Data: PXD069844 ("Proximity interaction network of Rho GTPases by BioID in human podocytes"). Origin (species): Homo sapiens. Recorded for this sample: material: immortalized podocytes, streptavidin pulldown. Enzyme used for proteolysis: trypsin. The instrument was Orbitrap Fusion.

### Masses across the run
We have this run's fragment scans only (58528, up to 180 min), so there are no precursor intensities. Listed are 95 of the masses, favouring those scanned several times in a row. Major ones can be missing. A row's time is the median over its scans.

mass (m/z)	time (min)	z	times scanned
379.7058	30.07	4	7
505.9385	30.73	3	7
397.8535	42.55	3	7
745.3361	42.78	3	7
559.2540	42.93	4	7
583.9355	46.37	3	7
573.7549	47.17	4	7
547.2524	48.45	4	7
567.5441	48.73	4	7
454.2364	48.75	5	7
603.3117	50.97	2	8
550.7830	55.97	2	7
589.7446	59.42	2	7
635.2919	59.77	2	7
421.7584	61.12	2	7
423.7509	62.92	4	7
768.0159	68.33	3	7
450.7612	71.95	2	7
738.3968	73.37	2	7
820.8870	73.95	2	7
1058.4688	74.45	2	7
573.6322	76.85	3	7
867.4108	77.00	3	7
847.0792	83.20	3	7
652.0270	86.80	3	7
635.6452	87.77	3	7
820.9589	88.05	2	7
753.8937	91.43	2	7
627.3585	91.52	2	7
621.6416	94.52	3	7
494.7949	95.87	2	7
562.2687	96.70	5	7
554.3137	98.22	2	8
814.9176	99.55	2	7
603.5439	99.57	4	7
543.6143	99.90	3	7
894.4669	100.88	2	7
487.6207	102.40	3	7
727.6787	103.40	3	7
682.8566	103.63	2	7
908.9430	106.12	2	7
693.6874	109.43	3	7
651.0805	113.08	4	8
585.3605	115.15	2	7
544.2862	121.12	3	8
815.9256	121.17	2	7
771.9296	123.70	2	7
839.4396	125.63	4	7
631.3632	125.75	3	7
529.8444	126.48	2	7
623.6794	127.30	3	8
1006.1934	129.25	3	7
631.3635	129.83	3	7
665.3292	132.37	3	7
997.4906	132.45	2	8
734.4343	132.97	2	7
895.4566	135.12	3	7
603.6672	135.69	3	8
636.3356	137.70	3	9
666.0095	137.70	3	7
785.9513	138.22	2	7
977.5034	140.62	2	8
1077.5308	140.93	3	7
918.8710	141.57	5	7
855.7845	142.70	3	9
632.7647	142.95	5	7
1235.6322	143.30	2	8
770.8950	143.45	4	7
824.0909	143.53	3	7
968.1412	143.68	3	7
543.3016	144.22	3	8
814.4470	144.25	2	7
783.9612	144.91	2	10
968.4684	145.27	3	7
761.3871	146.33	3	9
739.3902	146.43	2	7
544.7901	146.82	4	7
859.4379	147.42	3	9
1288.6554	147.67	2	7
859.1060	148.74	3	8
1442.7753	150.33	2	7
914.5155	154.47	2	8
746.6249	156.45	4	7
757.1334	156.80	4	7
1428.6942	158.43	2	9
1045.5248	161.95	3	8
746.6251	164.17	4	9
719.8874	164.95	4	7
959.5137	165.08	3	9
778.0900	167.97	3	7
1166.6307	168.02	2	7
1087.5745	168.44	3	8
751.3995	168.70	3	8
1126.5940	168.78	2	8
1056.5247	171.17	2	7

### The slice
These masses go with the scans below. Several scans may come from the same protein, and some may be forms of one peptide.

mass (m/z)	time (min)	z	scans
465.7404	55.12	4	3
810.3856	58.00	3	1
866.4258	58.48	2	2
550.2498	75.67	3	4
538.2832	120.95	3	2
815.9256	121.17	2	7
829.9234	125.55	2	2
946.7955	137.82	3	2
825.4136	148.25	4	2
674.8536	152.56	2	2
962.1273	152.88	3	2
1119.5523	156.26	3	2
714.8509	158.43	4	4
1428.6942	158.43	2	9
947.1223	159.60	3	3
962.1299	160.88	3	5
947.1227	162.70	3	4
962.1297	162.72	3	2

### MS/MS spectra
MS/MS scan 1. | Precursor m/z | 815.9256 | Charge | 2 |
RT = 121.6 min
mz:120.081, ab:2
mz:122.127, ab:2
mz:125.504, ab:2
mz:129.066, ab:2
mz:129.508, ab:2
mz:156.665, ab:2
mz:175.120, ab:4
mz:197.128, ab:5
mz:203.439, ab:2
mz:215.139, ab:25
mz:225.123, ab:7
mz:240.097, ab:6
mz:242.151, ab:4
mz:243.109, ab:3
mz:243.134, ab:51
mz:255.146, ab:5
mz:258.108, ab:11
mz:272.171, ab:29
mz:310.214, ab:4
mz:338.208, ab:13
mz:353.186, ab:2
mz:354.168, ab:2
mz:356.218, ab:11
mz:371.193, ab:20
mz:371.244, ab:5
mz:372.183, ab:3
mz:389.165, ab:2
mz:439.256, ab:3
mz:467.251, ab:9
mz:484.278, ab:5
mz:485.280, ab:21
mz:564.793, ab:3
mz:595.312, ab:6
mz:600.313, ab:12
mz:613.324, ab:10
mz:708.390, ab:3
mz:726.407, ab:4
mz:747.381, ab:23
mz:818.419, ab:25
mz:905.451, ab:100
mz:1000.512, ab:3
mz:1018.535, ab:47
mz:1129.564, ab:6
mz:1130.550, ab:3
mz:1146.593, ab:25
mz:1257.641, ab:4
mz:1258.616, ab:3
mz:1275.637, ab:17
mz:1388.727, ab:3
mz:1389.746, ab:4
Assignments: imm F at 120.081 | y1 at 175.120 | internal-VP at 197.128 | a2 at 215.139 | b2-H2O at 225.123 | internal-EQ-H2O at 240.097 | internal-QI at 242.151 | b2 at 243.134 | y2-NH3 at 255.146 | internal-EQ at 258.108 | y2 at 272.171 | b3-H2O at 338.208 | internal-LEQ-H2O at 353.186 | b3 at 356.218 | internal-LEQ at 371.193 | y3 at 371.244 | b4-H2O at 467.251 | internal-LLEQ at 484.278 | y4 at 485.280 | y10-H2O++ at 564.793 | b5-H2O at 595.312 | y5 at 600.313 | b5 at 613.324 | b6-H2O at 708.390 | b6 at 726.407 | y6 at 747.381 | y7 at 818.419 | y8 at 905.451 | y9 at 1018.535 | y10-NH3 at 1129.564 | y10 at 1146.593 | y11-H2O at 1257.641 | y11-NH3 at 1258.616 | y11 at 1275.637 | y12 at 1388.727
Plausible peptides: {"ELLEQISAFDNVPR": 0.99}
From: Cell growth-regulating nucleolar protein (LYAR, Q9NX58)

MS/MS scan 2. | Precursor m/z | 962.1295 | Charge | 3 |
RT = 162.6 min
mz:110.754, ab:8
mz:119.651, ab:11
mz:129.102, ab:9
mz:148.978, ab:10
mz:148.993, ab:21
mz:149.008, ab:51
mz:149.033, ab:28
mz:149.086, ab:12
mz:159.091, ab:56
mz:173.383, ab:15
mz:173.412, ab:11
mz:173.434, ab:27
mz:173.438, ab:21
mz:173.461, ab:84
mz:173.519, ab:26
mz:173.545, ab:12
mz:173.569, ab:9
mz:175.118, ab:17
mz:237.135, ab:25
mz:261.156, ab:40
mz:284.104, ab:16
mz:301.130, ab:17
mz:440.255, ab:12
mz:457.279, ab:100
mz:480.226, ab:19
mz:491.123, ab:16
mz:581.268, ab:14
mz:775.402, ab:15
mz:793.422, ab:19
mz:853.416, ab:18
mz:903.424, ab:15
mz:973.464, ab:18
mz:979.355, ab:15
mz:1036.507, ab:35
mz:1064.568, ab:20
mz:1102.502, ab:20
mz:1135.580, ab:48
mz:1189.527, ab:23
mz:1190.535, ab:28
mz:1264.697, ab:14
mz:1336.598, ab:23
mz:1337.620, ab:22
Assignments: y1-H2O at 129.102 | imm W at 159.091 | b2 at 237.135 | y2 at 261.156 | internal-WN at 301.130 | y4-NH3 at 440.255 | y4 at 457.279 | b4 at 480.226 | b7-H2O at 775.402 | b7 at 793.422 | y9 at 973.464 | b9 at 1036.507 | y10 at 1102.502 | b10 at 1135.580 | y11 at 1189.527 | y11 isotope at 1190.535 | y12 at 1336.598
Plausible peptides: {"VHNESILDQVWNIFSEAS[Formyl]NSEPVNK": 0.20, "VHNESILDQVWNIFSEASNS[Formyl]EPVNK": 0.20, "something else": 0.60}
From: Cell growth-regulating nucleolar protein (LYAR, Q9NX58), if the peptide is right

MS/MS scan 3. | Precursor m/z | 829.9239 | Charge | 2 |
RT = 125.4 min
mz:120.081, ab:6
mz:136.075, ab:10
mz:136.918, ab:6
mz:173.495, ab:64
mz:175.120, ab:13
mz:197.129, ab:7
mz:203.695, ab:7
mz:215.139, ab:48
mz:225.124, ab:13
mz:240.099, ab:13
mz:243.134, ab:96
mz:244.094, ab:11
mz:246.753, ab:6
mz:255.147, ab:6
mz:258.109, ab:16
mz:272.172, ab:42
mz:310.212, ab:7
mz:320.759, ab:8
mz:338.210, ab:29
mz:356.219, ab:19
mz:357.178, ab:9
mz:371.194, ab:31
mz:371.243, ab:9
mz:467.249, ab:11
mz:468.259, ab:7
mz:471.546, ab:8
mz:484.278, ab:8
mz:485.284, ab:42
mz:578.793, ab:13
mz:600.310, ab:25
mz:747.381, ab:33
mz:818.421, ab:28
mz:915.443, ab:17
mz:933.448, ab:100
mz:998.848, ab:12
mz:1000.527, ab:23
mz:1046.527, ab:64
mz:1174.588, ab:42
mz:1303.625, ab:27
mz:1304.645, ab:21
Compared with scan 1, the neutral mass is about 28.00 Da heavier. The peaks in common include scan 1's b3, y1, y2, y3, y4, y5, y6 and y7. Moved by the same mass: that scan's y8 to 933.448, y9 to 1046.527, y10 to 1174.588, y11 to 1303.625.
Assignments: imm F at 120.081 | y1 at 175.120 | internal-VP at 197.129 | a2 at 215.139 | b2-H2O at 225.124 | internal-EQ-H2O at 240.099 | b2 at 243.134 | y2-NH3 at 255.147 | internal-EQ at 258.109 | y2 at 272.172 | b3-H2O at 338.210 | b3 at 356.219 | internal-QIS[Formyl] at 357.178 | internal-LEQ at 371.194 | y3 at 371.243 | b4-H2O at 467.249 | y4-NH3 at 468.259 | internal-LLEQ at 484.278 | y4 at 485.284 | y10-H2O++ at 578.793 | y5 at 600.310 | y6 at 747.381 | y7 at 818.421 | y8-H2O at 915.443 | y8 at 933.448 | y9 at 1046.527 | y10 at 1174.588 | y11 at 1303.625
Plausible peptides: {"ELLEQIS[Formyl]AFDNVPR": 0.90}
From: Cell growth-regulating nucleolar protein (LYAR, Q9NX58)

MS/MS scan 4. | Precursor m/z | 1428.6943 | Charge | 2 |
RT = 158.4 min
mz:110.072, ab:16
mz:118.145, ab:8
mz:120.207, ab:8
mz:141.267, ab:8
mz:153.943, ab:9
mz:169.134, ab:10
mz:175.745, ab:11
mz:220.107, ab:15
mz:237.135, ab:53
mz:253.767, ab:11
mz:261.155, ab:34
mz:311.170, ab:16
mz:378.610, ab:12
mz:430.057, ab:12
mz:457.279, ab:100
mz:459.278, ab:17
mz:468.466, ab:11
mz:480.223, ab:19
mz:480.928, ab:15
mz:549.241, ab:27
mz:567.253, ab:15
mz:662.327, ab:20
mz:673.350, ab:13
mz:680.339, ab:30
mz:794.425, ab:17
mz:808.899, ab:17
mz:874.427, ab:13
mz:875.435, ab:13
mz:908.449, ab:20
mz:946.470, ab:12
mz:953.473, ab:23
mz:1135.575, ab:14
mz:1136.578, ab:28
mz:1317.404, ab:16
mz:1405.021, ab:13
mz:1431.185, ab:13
Assignments: imm H at 110.072 | b2 at 237.135 | y2 at 261.155 | internal-PVN at 311.170 | y4 at 457.279 | b4 at 480.223 | b5-H2O at 549.241 | b5 at 567.253 | b6-H2O at 662.327 | y6 at 673.350 | b6 at 680.339 | y8 at 874.427 | y8 isotope at 875.435 | b8 at 908.449 | b10 at 1135.575 | y20-H2O++ at 1136.578
Plausible peptides: {"VHNESILDQVWNIFSEASNSEPVNK": 0.90}
From: Cell growth-regulating nucleolar protein (LYAR, Q9NX58)

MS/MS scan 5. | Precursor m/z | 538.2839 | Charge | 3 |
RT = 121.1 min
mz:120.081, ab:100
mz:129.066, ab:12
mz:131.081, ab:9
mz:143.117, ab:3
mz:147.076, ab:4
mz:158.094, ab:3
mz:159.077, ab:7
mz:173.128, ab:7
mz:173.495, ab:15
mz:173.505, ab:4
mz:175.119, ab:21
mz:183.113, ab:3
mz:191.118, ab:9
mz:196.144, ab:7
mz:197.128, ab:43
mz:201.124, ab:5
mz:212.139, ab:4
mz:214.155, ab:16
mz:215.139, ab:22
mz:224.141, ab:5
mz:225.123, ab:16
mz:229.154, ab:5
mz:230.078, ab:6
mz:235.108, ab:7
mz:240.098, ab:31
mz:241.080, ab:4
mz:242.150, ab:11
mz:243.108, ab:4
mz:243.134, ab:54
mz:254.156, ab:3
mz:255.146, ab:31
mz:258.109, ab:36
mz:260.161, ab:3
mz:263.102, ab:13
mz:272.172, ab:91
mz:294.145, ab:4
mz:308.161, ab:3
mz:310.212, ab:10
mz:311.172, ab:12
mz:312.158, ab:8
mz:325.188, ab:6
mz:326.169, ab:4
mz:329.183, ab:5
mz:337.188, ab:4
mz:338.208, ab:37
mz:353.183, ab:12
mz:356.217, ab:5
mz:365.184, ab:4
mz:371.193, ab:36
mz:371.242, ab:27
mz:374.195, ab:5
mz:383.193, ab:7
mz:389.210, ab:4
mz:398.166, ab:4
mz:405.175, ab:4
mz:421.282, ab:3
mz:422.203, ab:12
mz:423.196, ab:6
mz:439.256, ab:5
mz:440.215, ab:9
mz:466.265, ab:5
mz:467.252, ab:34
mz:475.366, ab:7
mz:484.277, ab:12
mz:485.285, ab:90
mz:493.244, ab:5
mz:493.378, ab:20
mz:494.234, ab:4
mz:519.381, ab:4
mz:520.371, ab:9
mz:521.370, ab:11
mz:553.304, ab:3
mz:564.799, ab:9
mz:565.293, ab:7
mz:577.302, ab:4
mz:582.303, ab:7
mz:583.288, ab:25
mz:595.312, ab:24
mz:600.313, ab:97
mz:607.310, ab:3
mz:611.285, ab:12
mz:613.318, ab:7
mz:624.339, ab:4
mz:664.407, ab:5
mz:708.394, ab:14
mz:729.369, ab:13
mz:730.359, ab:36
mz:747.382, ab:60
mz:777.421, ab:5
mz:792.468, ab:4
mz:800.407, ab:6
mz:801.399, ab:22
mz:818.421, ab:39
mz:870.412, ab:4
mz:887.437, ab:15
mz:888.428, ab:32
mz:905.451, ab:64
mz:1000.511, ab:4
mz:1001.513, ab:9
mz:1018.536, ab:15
Relative to scan 1, the neutral mass is about 18.01 Da lighter. The peaks in common include scan 1's y2, y3, y4, y5, y6, y7, y8 and y9. Moved by the same mass: that scan's b5 to 595.312, b6 to 708.394.
Assignments: imm F at 120.081 | internal-SA-CO at 131.081 | y1-NH3 at 158.094 | internal-SA at 159.077 | internal-IS-CO at 173.128 | y1 at 175.119 | internal-IS-H2O at 183.113 | internal-VP at 197.128 | internal-IS at 201.124 | internal-QI-CO at 214.155 | a2 at 215.139 | b2-H2O at 225.123 | internal-DN at 230.078 | internal-FD-CO at 235.108 | internal-E[Dehydrated]Q at 240.098 | internal-QI at 242.150 | b2 at 243.134 | y2-NH3 at 255.146 | internal-FD at 263.102 | y2 at 272.172 | internal-NVP at 311.172 | internal-QIS at 329.183 | b3-H2O at 338.208 | internal-LE[Dehydrated]Q at 353.183 | b3 at 356.217 | y3 at 371.242 | y6++ at 374.195 | a4 at 439.256 | internal-E[Dehydrated]QIS at 440.215 | internal-LLE[Dehydrated]Q at 466.265 | b4 at 467.252 | y4 at 485.285 | y10-H2O++ at 564.799 | y10-NH3++ at 565.293 | b5-H2O at 577.302 | y5-H2O at 582.303 | y5-NH3 at 583.288 | b5 at 595.312 | y5 at 600.313 | b6 at 708.394 | y6-H2O at 729.369 | y6-NH3 at 730.359 | y6 at 747.382 | b7-H2O at 777.421 | y7-H2O at 800.407 | y7-NH3 at 801.399 | y7 at 818.421 | y8-H2O at 887.437 | y8-NH3 at 888.428 | y8 at 905.451 | y9-NH3 at 1001.513 | y9 at 1018.536
Plausible peptides: {"ELLE[Dehydrated]QISAFDNVPR": 0.60, "ELLEQIS[Dehydrated]AFDNVPR": 0.20, "something else": 0.20}
From: Cell growth-regulating nucleolar protein (LYAR, Q9NX58)

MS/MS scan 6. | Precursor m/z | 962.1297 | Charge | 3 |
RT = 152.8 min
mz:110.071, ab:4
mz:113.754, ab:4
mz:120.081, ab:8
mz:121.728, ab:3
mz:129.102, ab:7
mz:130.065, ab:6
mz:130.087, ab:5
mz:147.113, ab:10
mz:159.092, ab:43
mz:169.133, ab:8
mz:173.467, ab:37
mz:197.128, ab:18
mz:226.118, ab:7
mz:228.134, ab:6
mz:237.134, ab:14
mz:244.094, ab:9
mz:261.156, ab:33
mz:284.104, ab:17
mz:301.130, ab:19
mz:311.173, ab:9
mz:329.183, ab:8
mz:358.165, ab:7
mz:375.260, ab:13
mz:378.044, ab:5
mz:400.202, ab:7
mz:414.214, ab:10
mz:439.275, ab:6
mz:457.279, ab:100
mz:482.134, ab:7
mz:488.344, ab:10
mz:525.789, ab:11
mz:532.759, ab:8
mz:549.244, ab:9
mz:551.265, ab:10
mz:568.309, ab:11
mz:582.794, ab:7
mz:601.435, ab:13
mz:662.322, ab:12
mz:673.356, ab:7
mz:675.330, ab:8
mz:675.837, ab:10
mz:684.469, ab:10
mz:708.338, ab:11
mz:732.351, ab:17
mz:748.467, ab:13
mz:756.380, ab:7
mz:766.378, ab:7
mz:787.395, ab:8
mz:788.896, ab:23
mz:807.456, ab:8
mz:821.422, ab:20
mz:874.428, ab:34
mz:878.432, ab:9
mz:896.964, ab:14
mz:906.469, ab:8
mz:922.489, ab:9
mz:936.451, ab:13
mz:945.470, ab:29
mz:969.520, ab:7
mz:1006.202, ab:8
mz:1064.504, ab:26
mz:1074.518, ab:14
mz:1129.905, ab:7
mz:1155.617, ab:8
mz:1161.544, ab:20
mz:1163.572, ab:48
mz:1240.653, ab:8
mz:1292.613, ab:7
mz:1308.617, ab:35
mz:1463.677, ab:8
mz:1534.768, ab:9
Relative to scan 4, this peptide measures about 27.99 Da heavier. The peaks in common include that scan's b2, y2, y4, y6 and y8. Shifted by that mass: scan 4's b6 to 708.338, b8 to 936.451, b10 to 1163.572.
Assignments: imm H at 110.071 | imm F at 120.081 | y1-H2O at 129.102 | y1-NH3 at 130.087 | y1 at 147.113 | imm W at 159.092 | internal-PV-CO at 169.133 | internal-PV at 197.128 | internal-QV at 228.134 | b2 at 237.134 | internal-NE at 244.094 | y2 at 261.156 | internal-WN at 301.130 | internal-PVN at 311.173 | internal-ES[Formyl]I at 358.165 | internal-VWN at 400.202 | internal-QVW at 414.214 | y4 at 457.279 | b9++ at 532.759 | y5-H2O at 568.309 | y6 at 673.356 | b11++ at 675.330 | b11++ isotope at 675.837 | b6 at 708.338 | b12++ at 732.351 | y7 at 787.395 | b13++ at 788.896 | b7 at 821.422 | y8 at 874.428 | b8 at 936.451 | y9 at 945.470 | b9 at 1064.504 | y10 at 1074.518 | y11 at 1161.544 | b10 at 1163.572 | y12 at 1308.617 | b12 at 1463.677
Plausible peptides: {"VHNES[Formyl]ILDQVWNIFSEASNSEPVNK": 0.65, "something else": 0.35}
From: Cell growth-regulating nucleolar protein (LYAR, Q9NX58), if the peptide is right

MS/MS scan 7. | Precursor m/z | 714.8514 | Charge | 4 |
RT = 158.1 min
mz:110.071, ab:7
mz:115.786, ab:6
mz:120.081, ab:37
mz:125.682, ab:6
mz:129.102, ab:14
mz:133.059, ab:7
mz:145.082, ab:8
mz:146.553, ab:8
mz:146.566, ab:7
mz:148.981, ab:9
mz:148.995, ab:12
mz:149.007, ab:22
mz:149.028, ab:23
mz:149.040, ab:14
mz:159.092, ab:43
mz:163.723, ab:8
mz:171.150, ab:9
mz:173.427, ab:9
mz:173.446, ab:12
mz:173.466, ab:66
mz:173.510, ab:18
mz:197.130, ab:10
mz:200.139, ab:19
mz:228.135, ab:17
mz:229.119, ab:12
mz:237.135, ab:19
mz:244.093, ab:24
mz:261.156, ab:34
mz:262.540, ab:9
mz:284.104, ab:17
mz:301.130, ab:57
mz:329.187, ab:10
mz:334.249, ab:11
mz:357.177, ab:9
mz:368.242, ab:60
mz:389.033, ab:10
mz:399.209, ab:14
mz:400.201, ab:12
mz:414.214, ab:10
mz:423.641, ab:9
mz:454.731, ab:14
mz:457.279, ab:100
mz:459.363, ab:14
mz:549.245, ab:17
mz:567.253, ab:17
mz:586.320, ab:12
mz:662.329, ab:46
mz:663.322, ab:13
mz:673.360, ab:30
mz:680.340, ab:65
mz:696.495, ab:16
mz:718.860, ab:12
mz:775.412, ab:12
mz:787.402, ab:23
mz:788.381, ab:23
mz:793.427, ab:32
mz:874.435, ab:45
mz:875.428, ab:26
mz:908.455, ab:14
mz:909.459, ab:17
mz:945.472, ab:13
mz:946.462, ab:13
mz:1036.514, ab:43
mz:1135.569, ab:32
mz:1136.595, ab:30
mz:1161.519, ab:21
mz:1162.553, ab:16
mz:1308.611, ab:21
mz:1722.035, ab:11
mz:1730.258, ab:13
Same neutral mass as scan 4, in a different charge state and at about the same time. Shared peaks include scan 4's b5, b6, b8, b10, y2, y4, y6 and y8.
Assignments: imm H at 110.071 | imm F at 120.081 | y1-H2O at 129.102 | imm W at 159.092 | internal-PV at 197.130 | internal-QV-CO at 200.139 | internal-QV at 228.135 | internal-LD at 229.119 | b2 at 237.135 | internal-NE at 244.093 | y2 at 261.156 | internal-WN at 301.130 | internal-LDQ at 357.177 | internal-VWN at 400.201 | internal-QVW at 414.214 | b8++ at 454.731 | y4 at 457.279 | b5-H2O at 549.245 | b5 at 567.253 | y5 at 586.320 | b6-H2O at 662.329 | b6-NH3 at 663.322 | y6 at 673.360 | b6 at 680.340 | b7-H2O at 775.412 | y7 at 787.402 | b7 at 793.427 | y8 at 874.435 | b8 at 908.455 | y9 at 945.472 | b9 at 1036.514 | b10 at 1135.569 | y11 at 1161.519 | y12 at 1308.611
Plausible peptides: {"VHNESILDQVWNIFSEASNSEPVNK": 0.99}
From: Cell growth-regulating nucleolar protein (LYAR, Q9NX58)

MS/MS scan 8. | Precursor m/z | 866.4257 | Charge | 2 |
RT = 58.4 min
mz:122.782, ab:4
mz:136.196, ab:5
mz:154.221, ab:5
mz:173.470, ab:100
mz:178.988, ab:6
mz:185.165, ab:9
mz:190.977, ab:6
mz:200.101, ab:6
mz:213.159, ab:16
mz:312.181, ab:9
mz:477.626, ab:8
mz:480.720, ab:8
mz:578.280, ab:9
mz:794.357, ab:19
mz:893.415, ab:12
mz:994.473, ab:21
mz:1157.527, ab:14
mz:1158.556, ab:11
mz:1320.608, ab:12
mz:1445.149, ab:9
Assignments: a2 at 185.165 | b2 at 213.159 | y2 at 312.181 | y4 at 578.280 | y6 at 794.357 | y7 at 893.415 | y8 at 994.473 | y9 at 1157.527 | y10 at 1320.608
Plausible peptides: {"VLAQYYTVTDEHHR": 0.99}
From: Cell growth-regulating nucleolar protein (LYAR, Q9NX58)

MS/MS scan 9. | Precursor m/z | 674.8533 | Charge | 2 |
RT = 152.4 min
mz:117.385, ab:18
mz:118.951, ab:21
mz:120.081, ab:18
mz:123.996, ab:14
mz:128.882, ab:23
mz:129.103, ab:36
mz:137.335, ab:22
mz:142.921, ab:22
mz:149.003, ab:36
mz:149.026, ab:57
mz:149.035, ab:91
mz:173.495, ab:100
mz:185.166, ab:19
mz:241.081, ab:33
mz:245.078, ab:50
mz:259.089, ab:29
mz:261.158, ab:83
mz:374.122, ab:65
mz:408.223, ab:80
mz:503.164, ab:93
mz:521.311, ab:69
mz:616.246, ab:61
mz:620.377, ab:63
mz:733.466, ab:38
Assignments: imm F at 120.081 | y1-H2O at 129.103 | b2 at 245.078 | y2 at 261.158 | b3 at 374.122 | y3 at 408.223 | b4 at 503.164 | y4 at 521.311 | b5 at 616.246 | y5 at 620.377 | y6 at 733.466
Plausible peptides: {"[Formyl]-SEEELLVIFNK": 0.85, "something else": 0.15}
From: Cell growth-regulating nucleolar protein (LYAR, Q9NX58)

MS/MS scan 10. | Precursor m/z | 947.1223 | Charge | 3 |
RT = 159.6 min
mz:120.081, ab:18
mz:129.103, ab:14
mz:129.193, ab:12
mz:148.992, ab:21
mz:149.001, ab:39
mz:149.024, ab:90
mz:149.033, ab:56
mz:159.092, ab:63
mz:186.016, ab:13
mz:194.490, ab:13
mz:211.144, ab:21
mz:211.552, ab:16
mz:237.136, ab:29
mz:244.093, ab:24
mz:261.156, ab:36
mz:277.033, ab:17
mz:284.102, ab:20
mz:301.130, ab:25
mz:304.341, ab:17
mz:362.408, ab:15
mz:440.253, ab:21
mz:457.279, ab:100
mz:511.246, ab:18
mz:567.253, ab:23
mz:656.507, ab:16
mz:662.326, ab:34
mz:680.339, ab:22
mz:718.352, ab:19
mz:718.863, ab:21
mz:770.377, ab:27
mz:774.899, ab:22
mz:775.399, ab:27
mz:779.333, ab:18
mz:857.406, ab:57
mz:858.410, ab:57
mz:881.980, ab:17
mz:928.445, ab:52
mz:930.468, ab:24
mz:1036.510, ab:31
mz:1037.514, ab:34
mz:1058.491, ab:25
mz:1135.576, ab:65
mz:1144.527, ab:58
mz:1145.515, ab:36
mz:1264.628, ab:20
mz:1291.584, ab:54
Compared with scan 4, the neutral mass is about 17.03 Da lighter. The peaks in common include that scan's b2, b5, b6, b10, y2 and y4. Moved by the same mass: that scan's y8 to 857.406.
Assignments: imm F at 120.081 | y1-H2O at 129.103 | imm W at 159.092 | b2 at 237.136 | internal-NE at 244.093 | y2 at 261.156 | internal-WN at 301.130 | y4-NH3 at 440.253 | y4 at 457.279 | b5 at 567.253 | b6-H2O at 662.326 | b6 at 680.339 | b12++ at 718.352 | y7 at 770.377 | b13++ at 774.899 | b13++ isotope at 775.399 | y8 at 857.406 | y8 isotope at 858.410 | y9 at 928.445 | b9 at 1036.510 | b9 isotope at 1037.514 | b10 at 1135.576 | y11 at 1144.527 | y12 at 1291.584
Plausible peptides: {"VHNESILDQVWNIFSEASN[Ammonia-loss]SEPVNK": 0.70, "something else": 0.30}
From: Cell growth-regulating nucleolar protein (LYAR, Q9NX58), if the peptide is right

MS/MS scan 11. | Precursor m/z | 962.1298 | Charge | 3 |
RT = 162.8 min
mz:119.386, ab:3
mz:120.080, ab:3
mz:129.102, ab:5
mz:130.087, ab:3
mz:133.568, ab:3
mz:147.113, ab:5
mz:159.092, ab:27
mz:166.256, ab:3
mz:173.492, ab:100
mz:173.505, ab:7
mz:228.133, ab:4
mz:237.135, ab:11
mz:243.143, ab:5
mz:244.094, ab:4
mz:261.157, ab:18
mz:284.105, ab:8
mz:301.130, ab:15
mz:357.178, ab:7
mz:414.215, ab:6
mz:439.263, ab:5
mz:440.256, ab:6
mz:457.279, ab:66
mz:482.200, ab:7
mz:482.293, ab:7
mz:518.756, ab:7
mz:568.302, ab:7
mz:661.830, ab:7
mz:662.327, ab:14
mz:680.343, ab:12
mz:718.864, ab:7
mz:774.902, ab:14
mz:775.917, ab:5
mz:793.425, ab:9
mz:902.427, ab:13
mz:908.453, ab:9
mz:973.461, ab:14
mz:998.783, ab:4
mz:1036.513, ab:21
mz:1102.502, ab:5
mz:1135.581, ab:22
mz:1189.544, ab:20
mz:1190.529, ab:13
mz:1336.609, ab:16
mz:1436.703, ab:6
Assignments: imm F at 120.080 | y1-H2O at 129.102 | y1-NH3 at 130.087 | y1 at 147.113 | imm W at 159.092 | internal-QV at 228.133 | b2 at 237.135 | internal-NE at 244.094 | y2 at 261.157 | internal-WN at 301.130 | internal-LDQ at 357.178 | internal-QVW at 414.215 | y4-NH3 at 440.256 | y4 at 457.279 | b9++ at 518.756 | b10++ at 568.302 | b6-H2O at 662.327 | b6 at 680.343 | b13++ at 774.902 | b7 at 793.425 | y8 at 902.427 | b8 at 908.453 | y9 at 973.461 | b9 at 1036.513 | y10 at 1102.502 | b10 at 1135.581 | y11 at 1189.544 | y12 at 1336.609
Plausible peptides: {"VHNESILDQVWNIFSEAS[Formyl]NSEPVNK": 0.45, "VHNESILDQVWNIFSEASNS[Formyl]EPVNK": 0.45}
From: Cell growth-regulating nucleolar protein (LYAR, Q9NX58)

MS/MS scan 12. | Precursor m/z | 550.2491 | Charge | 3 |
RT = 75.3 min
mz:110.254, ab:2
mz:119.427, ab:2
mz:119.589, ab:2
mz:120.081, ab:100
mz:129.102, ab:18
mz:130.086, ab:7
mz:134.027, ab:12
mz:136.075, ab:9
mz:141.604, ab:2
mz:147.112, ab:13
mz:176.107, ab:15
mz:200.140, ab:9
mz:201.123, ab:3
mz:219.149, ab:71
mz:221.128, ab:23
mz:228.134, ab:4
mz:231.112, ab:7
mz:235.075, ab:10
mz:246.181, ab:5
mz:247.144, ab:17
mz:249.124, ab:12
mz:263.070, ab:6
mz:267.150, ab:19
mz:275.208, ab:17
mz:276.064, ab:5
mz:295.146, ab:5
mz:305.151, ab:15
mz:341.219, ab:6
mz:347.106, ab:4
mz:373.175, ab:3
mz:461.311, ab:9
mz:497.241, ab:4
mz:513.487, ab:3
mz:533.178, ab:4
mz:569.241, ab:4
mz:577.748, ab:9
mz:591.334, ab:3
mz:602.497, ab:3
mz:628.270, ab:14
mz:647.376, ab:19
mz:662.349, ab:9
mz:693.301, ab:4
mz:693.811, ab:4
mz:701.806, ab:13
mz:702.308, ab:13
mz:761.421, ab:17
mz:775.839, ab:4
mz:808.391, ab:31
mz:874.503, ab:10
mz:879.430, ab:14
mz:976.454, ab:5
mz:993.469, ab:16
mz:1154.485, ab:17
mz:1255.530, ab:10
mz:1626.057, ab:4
Assignments: imm F at 120.081 | y1-H2O at 129.102 | y1-NH3 at 130.086 | y1 at 147.112 | a2 at 219.149 | internal-FT-CO at 221.128 | internal-FT-H2O at 231.112 | internal-TC[Carboxymethyl]-CO at 235.075 | b2 at 247.144 | internal-FT at 249.124 | internal-TC[Carboxymethyl] at 263.070 | internal-FF-CO at 267.150 | y2 at 275.208 | internal-C[Carboxymethyl]N at 276.064 | internal-FF at 295.146 | internal-C[Carboxymethyl]NA at 347.106 | internal-GESV at 373.175 | y4 at 461.311 | y9++ at 497.241 | y10-NH3++ at 569.241 | y10++ at 577.748 | y11++ at 628.270 | y6 at 647.376 | y12-NH3++ at 693.301 | y12++ at 701.806 | y12++ isotope at 702.308 | y7 at 808.391 | y8 at 879.430 | y9-NH3 at 976.454 | y9 at 993.469 | y10 at 1154.485 | y11 at 1255.530
Plausible peptides: {"VFFTC[Carboxymethyl]NAC[Carboxymethyl]GESVKK": 0.99}
From: Cell growth-regulating nucleolar protein (LYAR, Q9NX58)

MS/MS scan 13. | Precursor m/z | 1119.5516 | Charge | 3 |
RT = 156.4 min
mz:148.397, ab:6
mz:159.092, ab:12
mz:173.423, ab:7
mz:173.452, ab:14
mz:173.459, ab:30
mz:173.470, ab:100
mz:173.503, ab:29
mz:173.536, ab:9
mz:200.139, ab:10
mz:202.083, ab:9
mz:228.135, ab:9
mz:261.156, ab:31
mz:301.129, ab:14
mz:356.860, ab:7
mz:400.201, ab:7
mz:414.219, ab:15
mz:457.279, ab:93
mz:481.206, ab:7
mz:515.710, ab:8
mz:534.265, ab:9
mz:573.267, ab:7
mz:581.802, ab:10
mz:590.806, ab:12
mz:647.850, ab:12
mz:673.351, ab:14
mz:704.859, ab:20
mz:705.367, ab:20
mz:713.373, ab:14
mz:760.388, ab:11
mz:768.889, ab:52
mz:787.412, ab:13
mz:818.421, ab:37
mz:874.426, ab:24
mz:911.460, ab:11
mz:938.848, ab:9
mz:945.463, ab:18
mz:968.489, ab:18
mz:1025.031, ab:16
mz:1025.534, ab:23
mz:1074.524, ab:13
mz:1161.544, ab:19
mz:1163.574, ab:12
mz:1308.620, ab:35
Compared with scan 7, the neutral mass is about 500.26 Da heavier. Recurring here: that scan's y2, y4, y6, y8, y9, y11 and y12. Shifted by that mass, divided by the ion's charge: scan 7's b8++ to 704.859 (b12++ here).
Assignments: imm W at 159.092 | internal-QV-CO at 200.139 | b2 at 202.083 | internal-QV at 228.135 | y2 at 261.156 | internal-WN at 301.129 | internal-VWN at 400.201 | y4 at 457.279 | b9++ at 534.265 | b10-H2O++ at 581.802 | b10++ at 590.806 | y6 at 673.351 | b12++ at 704.859 | b12++ isotope at 705.367 | b13-NH3++ at 760.388 | b13++ at 768.889 | b14++ at 818.421 | y8 at 874.426 | b15++ at 911.460 | y9 at 945.463 | b16++ at 968.489 | b17++ at 1025.031 | b17++ isotope at 1025.534 | y10 at 1074.524 | y11 at 1161.544 | b10-NH3 at 1163.574 | y12 at 1308.620
Plausible peptides: {"NSLK[Carboxymethyl]VHNESILDQVWNIFSEASNSEPVNK": 0.65, "something else": 0.35}
From: Cell growth-regulating nucleolar protein (LYAR, Q9NX58), if the peptide is right

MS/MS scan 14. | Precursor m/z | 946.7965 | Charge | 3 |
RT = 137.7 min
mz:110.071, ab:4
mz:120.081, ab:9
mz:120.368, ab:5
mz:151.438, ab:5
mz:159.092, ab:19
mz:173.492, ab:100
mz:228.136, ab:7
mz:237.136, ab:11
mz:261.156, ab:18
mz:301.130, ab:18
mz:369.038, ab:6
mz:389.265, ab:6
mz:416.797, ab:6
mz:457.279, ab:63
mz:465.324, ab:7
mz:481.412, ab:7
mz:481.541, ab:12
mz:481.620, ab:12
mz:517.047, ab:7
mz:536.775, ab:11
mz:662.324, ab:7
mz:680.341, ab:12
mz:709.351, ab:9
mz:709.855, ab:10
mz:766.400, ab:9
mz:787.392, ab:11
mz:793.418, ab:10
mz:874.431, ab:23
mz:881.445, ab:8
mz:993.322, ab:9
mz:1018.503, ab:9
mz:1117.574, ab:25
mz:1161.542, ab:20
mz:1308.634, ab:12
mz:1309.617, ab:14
Assignments: imm H at 110.071 | imm F at 120.081 | imm W at 159.092 | internal-QV at 228.136 | b2 at 237.136 | y2 at 261.156 | internal-WN at 301.130 | y4 at 457.279 | b6-H2O at 662.324 | b6 at 680.341 | b12++ at 709.351 | b12++ isotope at 709.855 | y7 at 787.392 | b7 at 793.418 | y8 at 874.431 | b9 at 1018.503 | b10 at 1117.574 | y11 at 1161.542
Plausible peptides: {"VHNESILD[Dehydrated]QVWNIFSEASNSEPVNK": 0.40, "something else": 0.60}
From: Cell growth-regulating nucleolar protein (LYAR, Q9NX58), if the peptide is right

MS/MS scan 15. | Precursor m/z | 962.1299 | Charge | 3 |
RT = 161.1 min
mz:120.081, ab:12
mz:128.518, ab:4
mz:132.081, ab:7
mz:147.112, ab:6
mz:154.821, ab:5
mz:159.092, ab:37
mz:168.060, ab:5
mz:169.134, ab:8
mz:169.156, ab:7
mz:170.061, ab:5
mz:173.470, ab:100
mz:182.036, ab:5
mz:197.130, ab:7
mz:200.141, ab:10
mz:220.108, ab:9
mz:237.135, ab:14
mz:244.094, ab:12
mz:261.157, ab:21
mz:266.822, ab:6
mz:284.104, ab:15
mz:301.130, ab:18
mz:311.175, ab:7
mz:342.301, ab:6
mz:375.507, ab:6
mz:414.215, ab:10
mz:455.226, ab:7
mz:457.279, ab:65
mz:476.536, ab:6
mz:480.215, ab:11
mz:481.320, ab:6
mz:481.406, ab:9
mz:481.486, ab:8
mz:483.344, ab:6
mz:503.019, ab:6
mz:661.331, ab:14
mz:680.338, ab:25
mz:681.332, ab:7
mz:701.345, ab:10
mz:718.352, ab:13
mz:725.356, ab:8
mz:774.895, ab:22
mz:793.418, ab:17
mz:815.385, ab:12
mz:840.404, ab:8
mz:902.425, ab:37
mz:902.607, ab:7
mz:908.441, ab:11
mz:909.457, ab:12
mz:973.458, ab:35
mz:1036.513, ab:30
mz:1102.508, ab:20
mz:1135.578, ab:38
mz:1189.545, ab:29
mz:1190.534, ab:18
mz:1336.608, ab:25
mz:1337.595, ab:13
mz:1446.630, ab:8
Compared with scan 7, this peptide measures about 27.99 Da heavier. The peaks in common include scan 7's b2, b6, b7, b8, b9, b10, y2 and y4. Moved by the same mass: scan 7's y6 to 701.345, y7 to 815.385, y8 to 902.425, y9 to 973.458, y12 to 1336.608.
Assignments: imm F at 120.081 | y1 at 147.112 | imm W at 159.092 | internal-PV-CO at 169.134 | internal-PV at 197.130 | b2 at 237.135 | internal-NE at 244.094 | y2 at 261.157 | internal-WN at 301.130 | internal-PVN at 311.175 | internal-QVW at 414.215 | y4 at 457.279 | b4 at 480.215 | b11++ at 661.331 | b6 at 680.338 | y6 at 701.345 | b12++ at 718.352 | y13++ at 725.356 | b13++ at 774.895 | b7 at 793.418 | y7 at 815.385 | y8 at 902.425 | b8 at 908.441 | y9 at 973.458 | b9 at 1036.513 | y10 at 1102.508 | b10 at 1135.578 | y11 at 1189.545 | y12 at 1336.608
Plausible peptides: {"VHNESILDQVWNIFSEASNS[Formyl]EPVNK": 0.85, "something else": 0.15}
From: Cell growth-regulating nucleolar protein (LYAR, Q9NX58)

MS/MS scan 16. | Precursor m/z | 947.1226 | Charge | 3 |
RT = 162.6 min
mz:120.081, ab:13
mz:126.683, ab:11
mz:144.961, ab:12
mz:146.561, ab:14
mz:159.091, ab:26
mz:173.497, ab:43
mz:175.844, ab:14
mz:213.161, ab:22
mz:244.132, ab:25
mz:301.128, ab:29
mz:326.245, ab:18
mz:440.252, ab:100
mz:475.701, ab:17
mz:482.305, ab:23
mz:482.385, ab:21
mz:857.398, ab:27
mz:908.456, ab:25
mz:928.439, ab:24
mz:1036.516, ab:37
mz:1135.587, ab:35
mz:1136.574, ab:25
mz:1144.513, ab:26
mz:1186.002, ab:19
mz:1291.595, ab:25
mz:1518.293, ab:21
Assignments: imm F at 120.081 | imm W at 159.091 | y2 at 244.132 | y4 at 440.252 | y8 at 857.398 | b8 at 908.456 | y9 at 928.439 | b9 at 1036.516 | b10 at 1135.587 | y11 at 1144.513 | y12 at 1291.595
Plausible peptides: {"VHNESILDQVWNIFSEASNSEPVN[Ammonia-loss]K": 0.40, "something else": 0.60}
From: Cell growth-regulating nucleolar protein (LYAR, Q9NX58), if the peptide is right

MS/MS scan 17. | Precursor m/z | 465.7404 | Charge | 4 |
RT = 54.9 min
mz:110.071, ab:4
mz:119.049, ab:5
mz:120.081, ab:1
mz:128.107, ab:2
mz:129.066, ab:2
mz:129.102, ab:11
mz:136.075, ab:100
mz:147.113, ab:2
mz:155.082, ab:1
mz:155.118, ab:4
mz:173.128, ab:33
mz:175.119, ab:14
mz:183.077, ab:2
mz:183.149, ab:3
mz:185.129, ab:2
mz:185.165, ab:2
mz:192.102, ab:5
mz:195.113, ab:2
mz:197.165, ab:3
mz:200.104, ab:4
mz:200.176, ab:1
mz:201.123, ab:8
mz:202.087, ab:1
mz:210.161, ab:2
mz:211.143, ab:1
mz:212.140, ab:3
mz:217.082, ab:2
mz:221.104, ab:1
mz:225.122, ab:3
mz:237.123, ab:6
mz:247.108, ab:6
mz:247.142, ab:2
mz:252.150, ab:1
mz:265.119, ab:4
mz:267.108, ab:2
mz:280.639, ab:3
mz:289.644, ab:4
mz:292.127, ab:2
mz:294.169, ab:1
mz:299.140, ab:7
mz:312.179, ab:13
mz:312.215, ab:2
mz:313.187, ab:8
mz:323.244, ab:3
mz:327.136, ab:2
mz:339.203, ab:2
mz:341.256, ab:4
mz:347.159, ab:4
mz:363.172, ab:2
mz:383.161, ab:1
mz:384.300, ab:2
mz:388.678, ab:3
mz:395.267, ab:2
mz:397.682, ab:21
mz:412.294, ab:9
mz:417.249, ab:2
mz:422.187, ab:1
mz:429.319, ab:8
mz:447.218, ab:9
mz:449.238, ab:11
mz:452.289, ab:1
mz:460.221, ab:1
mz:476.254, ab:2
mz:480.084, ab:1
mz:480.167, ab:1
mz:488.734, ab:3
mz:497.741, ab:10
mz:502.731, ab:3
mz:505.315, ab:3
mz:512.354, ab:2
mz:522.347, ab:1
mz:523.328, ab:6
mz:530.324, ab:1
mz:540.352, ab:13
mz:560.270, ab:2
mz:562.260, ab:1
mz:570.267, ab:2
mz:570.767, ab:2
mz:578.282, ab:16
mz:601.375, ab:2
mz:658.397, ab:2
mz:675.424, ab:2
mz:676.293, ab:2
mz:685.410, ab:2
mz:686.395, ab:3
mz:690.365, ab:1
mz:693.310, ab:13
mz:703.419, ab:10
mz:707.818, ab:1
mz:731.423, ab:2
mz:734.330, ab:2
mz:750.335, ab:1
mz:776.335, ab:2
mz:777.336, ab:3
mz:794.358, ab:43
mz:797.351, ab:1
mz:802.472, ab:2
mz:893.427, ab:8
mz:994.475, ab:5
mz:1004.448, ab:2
Against scan 8, this peptide measures about 128.10 Da heavier. The peaks in common include that scan's y2, y4, y6, y7 and y8. Moved by the same mass: scan 8's b2 to 341.256 (b3 here).
Assignments: imm H at 110.071 | imm Y at 136.075 | internal-TV-CO at 173.128 | y1 at 175.119 | internal-LA at 185.129 | internal-AQ at 200.104 | a2 at 200.176 | internal-TV at 201.123 | b2-H2O at 210.161 | b2-NH3 at 211.143 | internal-TD at 217.082 | y3++ at 225.122 | internal-YT-CO at 237.123 | internal-YT-H2O at 247.108 | internal-YT at 265.119 | internal-EH at 267.108 | y4-H2O++ at 280.639 | y4++ at 289.644 | y2-H2O at 294.169 | internal-YY-CO at 299.140 | y2 at 312.179 | internal-LAQ at 313.187 | b3-H2O at 323.244 | internal-YY at 327.136 | b3 at 341.256 | y5++ at 347.159 | a4 at 384.300 | y6-H2O++ at 388.678 | b4-NH3 at 395.267 | y6++ at 397.682 | b4 at 412.294 | y7++ at 447.218 | y3 at 449.238 | internal-LAQY at 476.254 | y8-H2O++ at 488.734 | y8++ at 497.741 | a5 at 512.354 | b5-H2O at 522.347 | b5-NH3 at 523.328 | b5 at 540.352 | y4-H2O at 560.270 | y9-H2O++ at 570.267 | y9-H2O++ isotope at 570.767 | y4 at 578.282 | a6 at 675.424 | b6-H2O at 685.410 | b6-NH3 at 686.395 | y5 at 693.310 | b6 at 703.419 | y6-NH3 at 777.336 | y6 at 794.358 | y7 at 893.427 | y8 at 994.475
Plausible peptides: {"KVLAQYYTVTDEHHR": 0.99}
From: Cell growth-regulating nucleolar protein (LYAR, Q9NX58)

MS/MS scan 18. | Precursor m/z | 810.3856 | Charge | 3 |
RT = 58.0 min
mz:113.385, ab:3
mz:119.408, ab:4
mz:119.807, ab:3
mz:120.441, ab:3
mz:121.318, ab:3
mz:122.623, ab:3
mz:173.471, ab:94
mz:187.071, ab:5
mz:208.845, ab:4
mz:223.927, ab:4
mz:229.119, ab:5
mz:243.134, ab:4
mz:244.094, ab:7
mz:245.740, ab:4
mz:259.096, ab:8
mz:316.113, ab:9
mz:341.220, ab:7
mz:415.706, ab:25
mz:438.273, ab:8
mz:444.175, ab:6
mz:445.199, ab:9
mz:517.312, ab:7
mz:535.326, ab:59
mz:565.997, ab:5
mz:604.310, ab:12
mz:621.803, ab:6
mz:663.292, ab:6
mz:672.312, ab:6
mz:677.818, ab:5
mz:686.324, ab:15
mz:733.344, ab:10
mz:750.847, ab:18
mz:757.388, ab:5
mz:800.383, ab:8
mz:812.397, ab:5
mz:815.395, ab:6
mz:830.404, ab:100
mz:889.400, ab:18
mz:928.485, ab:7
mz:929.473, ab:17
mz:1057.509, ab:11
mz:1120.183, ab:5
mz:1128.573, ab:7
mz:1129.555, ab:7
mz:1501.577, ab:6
Assignments: internal-AD at 187.071 | internal-DL at 229.119 | internal-LE at 243.134 | internal-GGE at 244.094 | internal-EE at 259.096 | internal-EAD at 316.113 | y9++ at 415.706 | internal-QEAD at 444.175 | y7 at 604.310 | b12++ at 621.803 | b13-NH3++ at 677.818 | b13++ at 686.324 | y8 at 733.344 | b14++ at 750.847 | b15++ at 800.383 | y9-H2O at 812.397 | b7 at 815.395 | y9 at 830.404 | b8 at 928.485 | y10 at 929.473 | b9 at 1057.509 | b10 at 1128.573
Plausible peptides: {"KK[Carboxymethyl]GQEADLEAGGEEVPEANGSAGK": 0.20, "K[Carboxymethyl]KGQEADLEAGGEEVPEANGSAGK": 0.15, "something else": 0.65}
From: Cell growth-regulating nucleolar protein (LYAR, Q9NX58), if the peptide is right

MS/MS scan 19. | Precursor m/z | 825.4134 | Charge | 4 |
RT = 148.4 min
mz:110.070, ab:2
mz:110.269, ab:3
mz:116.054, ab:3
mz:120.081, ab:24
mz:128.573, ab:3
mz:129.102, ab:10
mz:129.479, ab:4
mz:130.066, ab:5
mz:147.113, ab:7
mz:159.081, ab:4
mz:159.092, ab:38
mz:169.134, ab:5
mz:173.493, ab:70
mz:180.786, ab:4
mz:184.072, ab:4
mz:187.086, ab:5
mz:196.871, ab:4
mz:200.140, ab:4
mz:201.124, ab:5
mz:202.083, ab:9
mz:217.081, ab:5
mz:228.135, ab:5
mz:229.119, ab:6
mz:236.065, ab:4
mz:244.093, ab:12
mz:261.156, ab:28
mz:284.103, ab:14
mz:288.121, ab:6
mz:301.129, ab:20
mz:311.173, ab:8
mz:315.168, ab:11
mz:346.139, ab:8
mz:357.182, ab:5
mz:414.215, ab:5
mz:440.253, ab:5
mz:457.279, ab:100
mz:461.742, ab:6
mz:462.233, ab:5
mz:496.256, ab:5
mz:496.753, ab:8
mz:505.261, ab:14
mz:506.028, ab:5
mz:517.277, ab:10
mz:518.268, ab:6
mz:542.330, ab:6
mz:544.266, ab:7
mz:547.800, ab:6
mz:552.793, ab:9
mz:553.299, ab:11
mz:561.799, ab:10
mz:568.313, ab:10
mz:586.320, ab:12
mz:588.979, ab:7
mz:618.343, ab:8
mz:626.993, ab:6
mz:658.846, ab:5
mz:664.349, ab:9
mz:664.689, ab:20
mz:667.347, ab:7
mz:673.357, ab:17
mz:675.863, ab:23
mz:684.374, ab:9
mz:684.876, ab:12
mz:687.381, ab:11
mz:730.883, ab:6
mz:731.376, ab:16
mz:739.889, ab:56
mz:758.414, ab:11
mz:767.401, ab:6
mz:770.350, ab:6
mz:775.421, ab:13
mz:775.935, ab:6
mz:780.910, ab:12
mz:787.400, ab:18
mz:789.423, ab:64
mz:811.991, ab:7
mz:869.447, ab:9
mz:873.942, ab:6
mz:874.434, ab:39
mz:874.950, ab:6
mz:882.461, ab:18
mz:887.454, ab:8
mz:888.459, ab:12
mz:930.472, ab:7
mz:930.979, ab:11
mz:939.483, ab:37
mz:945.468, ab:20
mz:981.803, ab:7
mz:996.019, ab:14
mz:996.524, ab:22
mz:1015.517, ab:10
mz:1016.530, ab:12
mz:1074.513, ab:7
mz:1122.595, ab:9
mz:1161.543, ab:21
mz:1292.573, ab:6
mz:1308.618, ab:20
Compared with scan 7, this peptide measures about 442.25 Da heavier. Shared peaks include that scan's y4, y5, y6, y7, y8, y9, y11 and y12. Shifted by that mass, divided by the ion's charge: scan 7's b6 to 1122.595 (b10 here), b8++ to 675.863 (b12++ here).
Assignments: imm H at 110.070 | imm F at 120.081 | y1-H2O at 129.102 | y1 at 147.113 | imm W at 159.092 | b2-H2O at 184.072 | internal-QV-CO at 200.140 | internal-SL at 201.124 | b2 at 202.083 | internal-ES at 217.081 | internal-QV at 228.135 | internal-LD at 229.119 | internal-NE at 244.093 | y2 at 261.156 | internal-SEA at 288.121 | internal-WN at 301.129 | internal-PVN at 311.173 | b3 at 315.168 | internal-QVW at 414.215 | y4-NH3 at 440.253 | y4 at 457.279 | b8++ at 461.742 | internal-NIFS at 462.233 | b9-H2O++ at 496.256 | b9++ at 505.261 | b5 at 542.330 | b10-H2O++ at 552.793 | b10-H2O++ isotope at 553.299 | b10++ at 561.799 | y5-H2O at 568.313 | y5 at 586.320 | b11++ at 618.343 | b17+++ at 664.349 | b17+++ isotope at 664.689 | b12-NH3++ at 667.347 | y6 at 673.357 | b12++ at 675.863 | b13-H2O++ at 730.883 | b13-NH3++ at 731.376 | b13++ at 739.889 | b7-H2O at 775.421 | b14-NH3++ at 780.910 | y7 at 787.400 | b14++ at 789.423 | b15-NH3++ at 873.942 | y8 at 874.434 | b15++ at 882.461 | b16-H2O++ at 930.472 | b16-NH3++ at 930.979 | b16++ at 939.483 | y9 at 945.468 | b17++ at 996.019 | b17++ isotope at 996.524 | y10 at 1074.513 | b10 at 1122.595 | y11 at 1161.543 | y12 at 1308.618
Plausible peptides: {"NSLKVHNESILDQVWNIFSEASNSEPVNK": 0.99}
From: Cell growth-regulating nucleolar protein (LYAR, Q9NX58)

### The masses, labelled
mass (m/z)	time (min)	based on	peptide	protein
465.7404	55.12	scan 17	KVLAQYYTVTDEHHR	LYAR
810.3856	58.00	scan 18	KK[Carboxymethyl]GQEADLEAGGEEVPEANGSAGK (only a guess)	LYAR, if the peptide is right
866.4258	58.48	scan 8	VLAQYYTVTDEHHR	LYAR
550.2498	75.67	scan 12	VFFTC[Carboxymethyl]NAC[Carboxymethyl]GESVKK	LYAR
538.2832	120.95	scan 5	ELLE[Dehydrated]QISAFDNVPR (site uncertain)	LYAR
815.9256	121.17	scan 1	ELLEQISAFDNVPR	LYAR
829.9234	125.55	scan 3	ELLEQIS[Formyl]AFDNVPR	LYAR
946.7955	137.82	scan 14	VHNESILD[Dehydrated]QVWNIFSEASNSEPVNK (only a guess)	LYAR, if the peptide is right
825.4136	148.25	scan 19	NSLKVHNESILDQVWNIFSEASNSEPVNK	LYAR
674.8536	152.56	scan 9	[Formyl]-SEEELLVIFNK	LYAR
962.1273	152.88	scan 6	VHNES[Formyl]ILDQVWNIFSEASNSEPVNK (uncertain)	LYAR, if the peptide is right
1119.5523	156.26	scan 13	NSLK[Carboxymethyl]VHNESILDQVWNIFSEASNSEPVNK (uncertain)	LYAR, if the peptide is right
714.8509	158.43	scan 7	VHNESILDQVWNIFSEASNSEPVNK	LYAR
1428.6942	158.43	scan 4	VHNESILDQVWNIFSEASNSEPVNK	LYAR
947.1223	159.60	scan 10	VHNESILDQVWNIFSEASN[Ammonia-loss]SEPVNK (uncertain)	LYAR, if the peptide is right
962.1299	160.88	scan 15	VHNESILDQVWNIFSEASNS[Formyl]EPVNK	LYAR
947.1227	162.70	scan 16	VHNESILDQVWNIFSEASNSEPVN[Ammonia-loss]K (only a guess)	LYAR, if the peptide is right
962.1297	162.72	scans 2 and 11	VHNESILDQVWNIFSEAS[Formyl]NSEPVNK (site uncertain)	LYAR

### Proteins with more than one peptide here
- Scans 1, 3, 4, 5, 7, 8, 9, 11, 12, 15, 17 and 19: 7 peptides of Cell growth-regulating nucleolar protein (LYAR, Q9NX58). These scans cover residues 2-15, 96-109, 120-148 and 335-360 of its 379 residues. Scans 2, 6, 10, 13, 14, 16 and 18 may belong here too.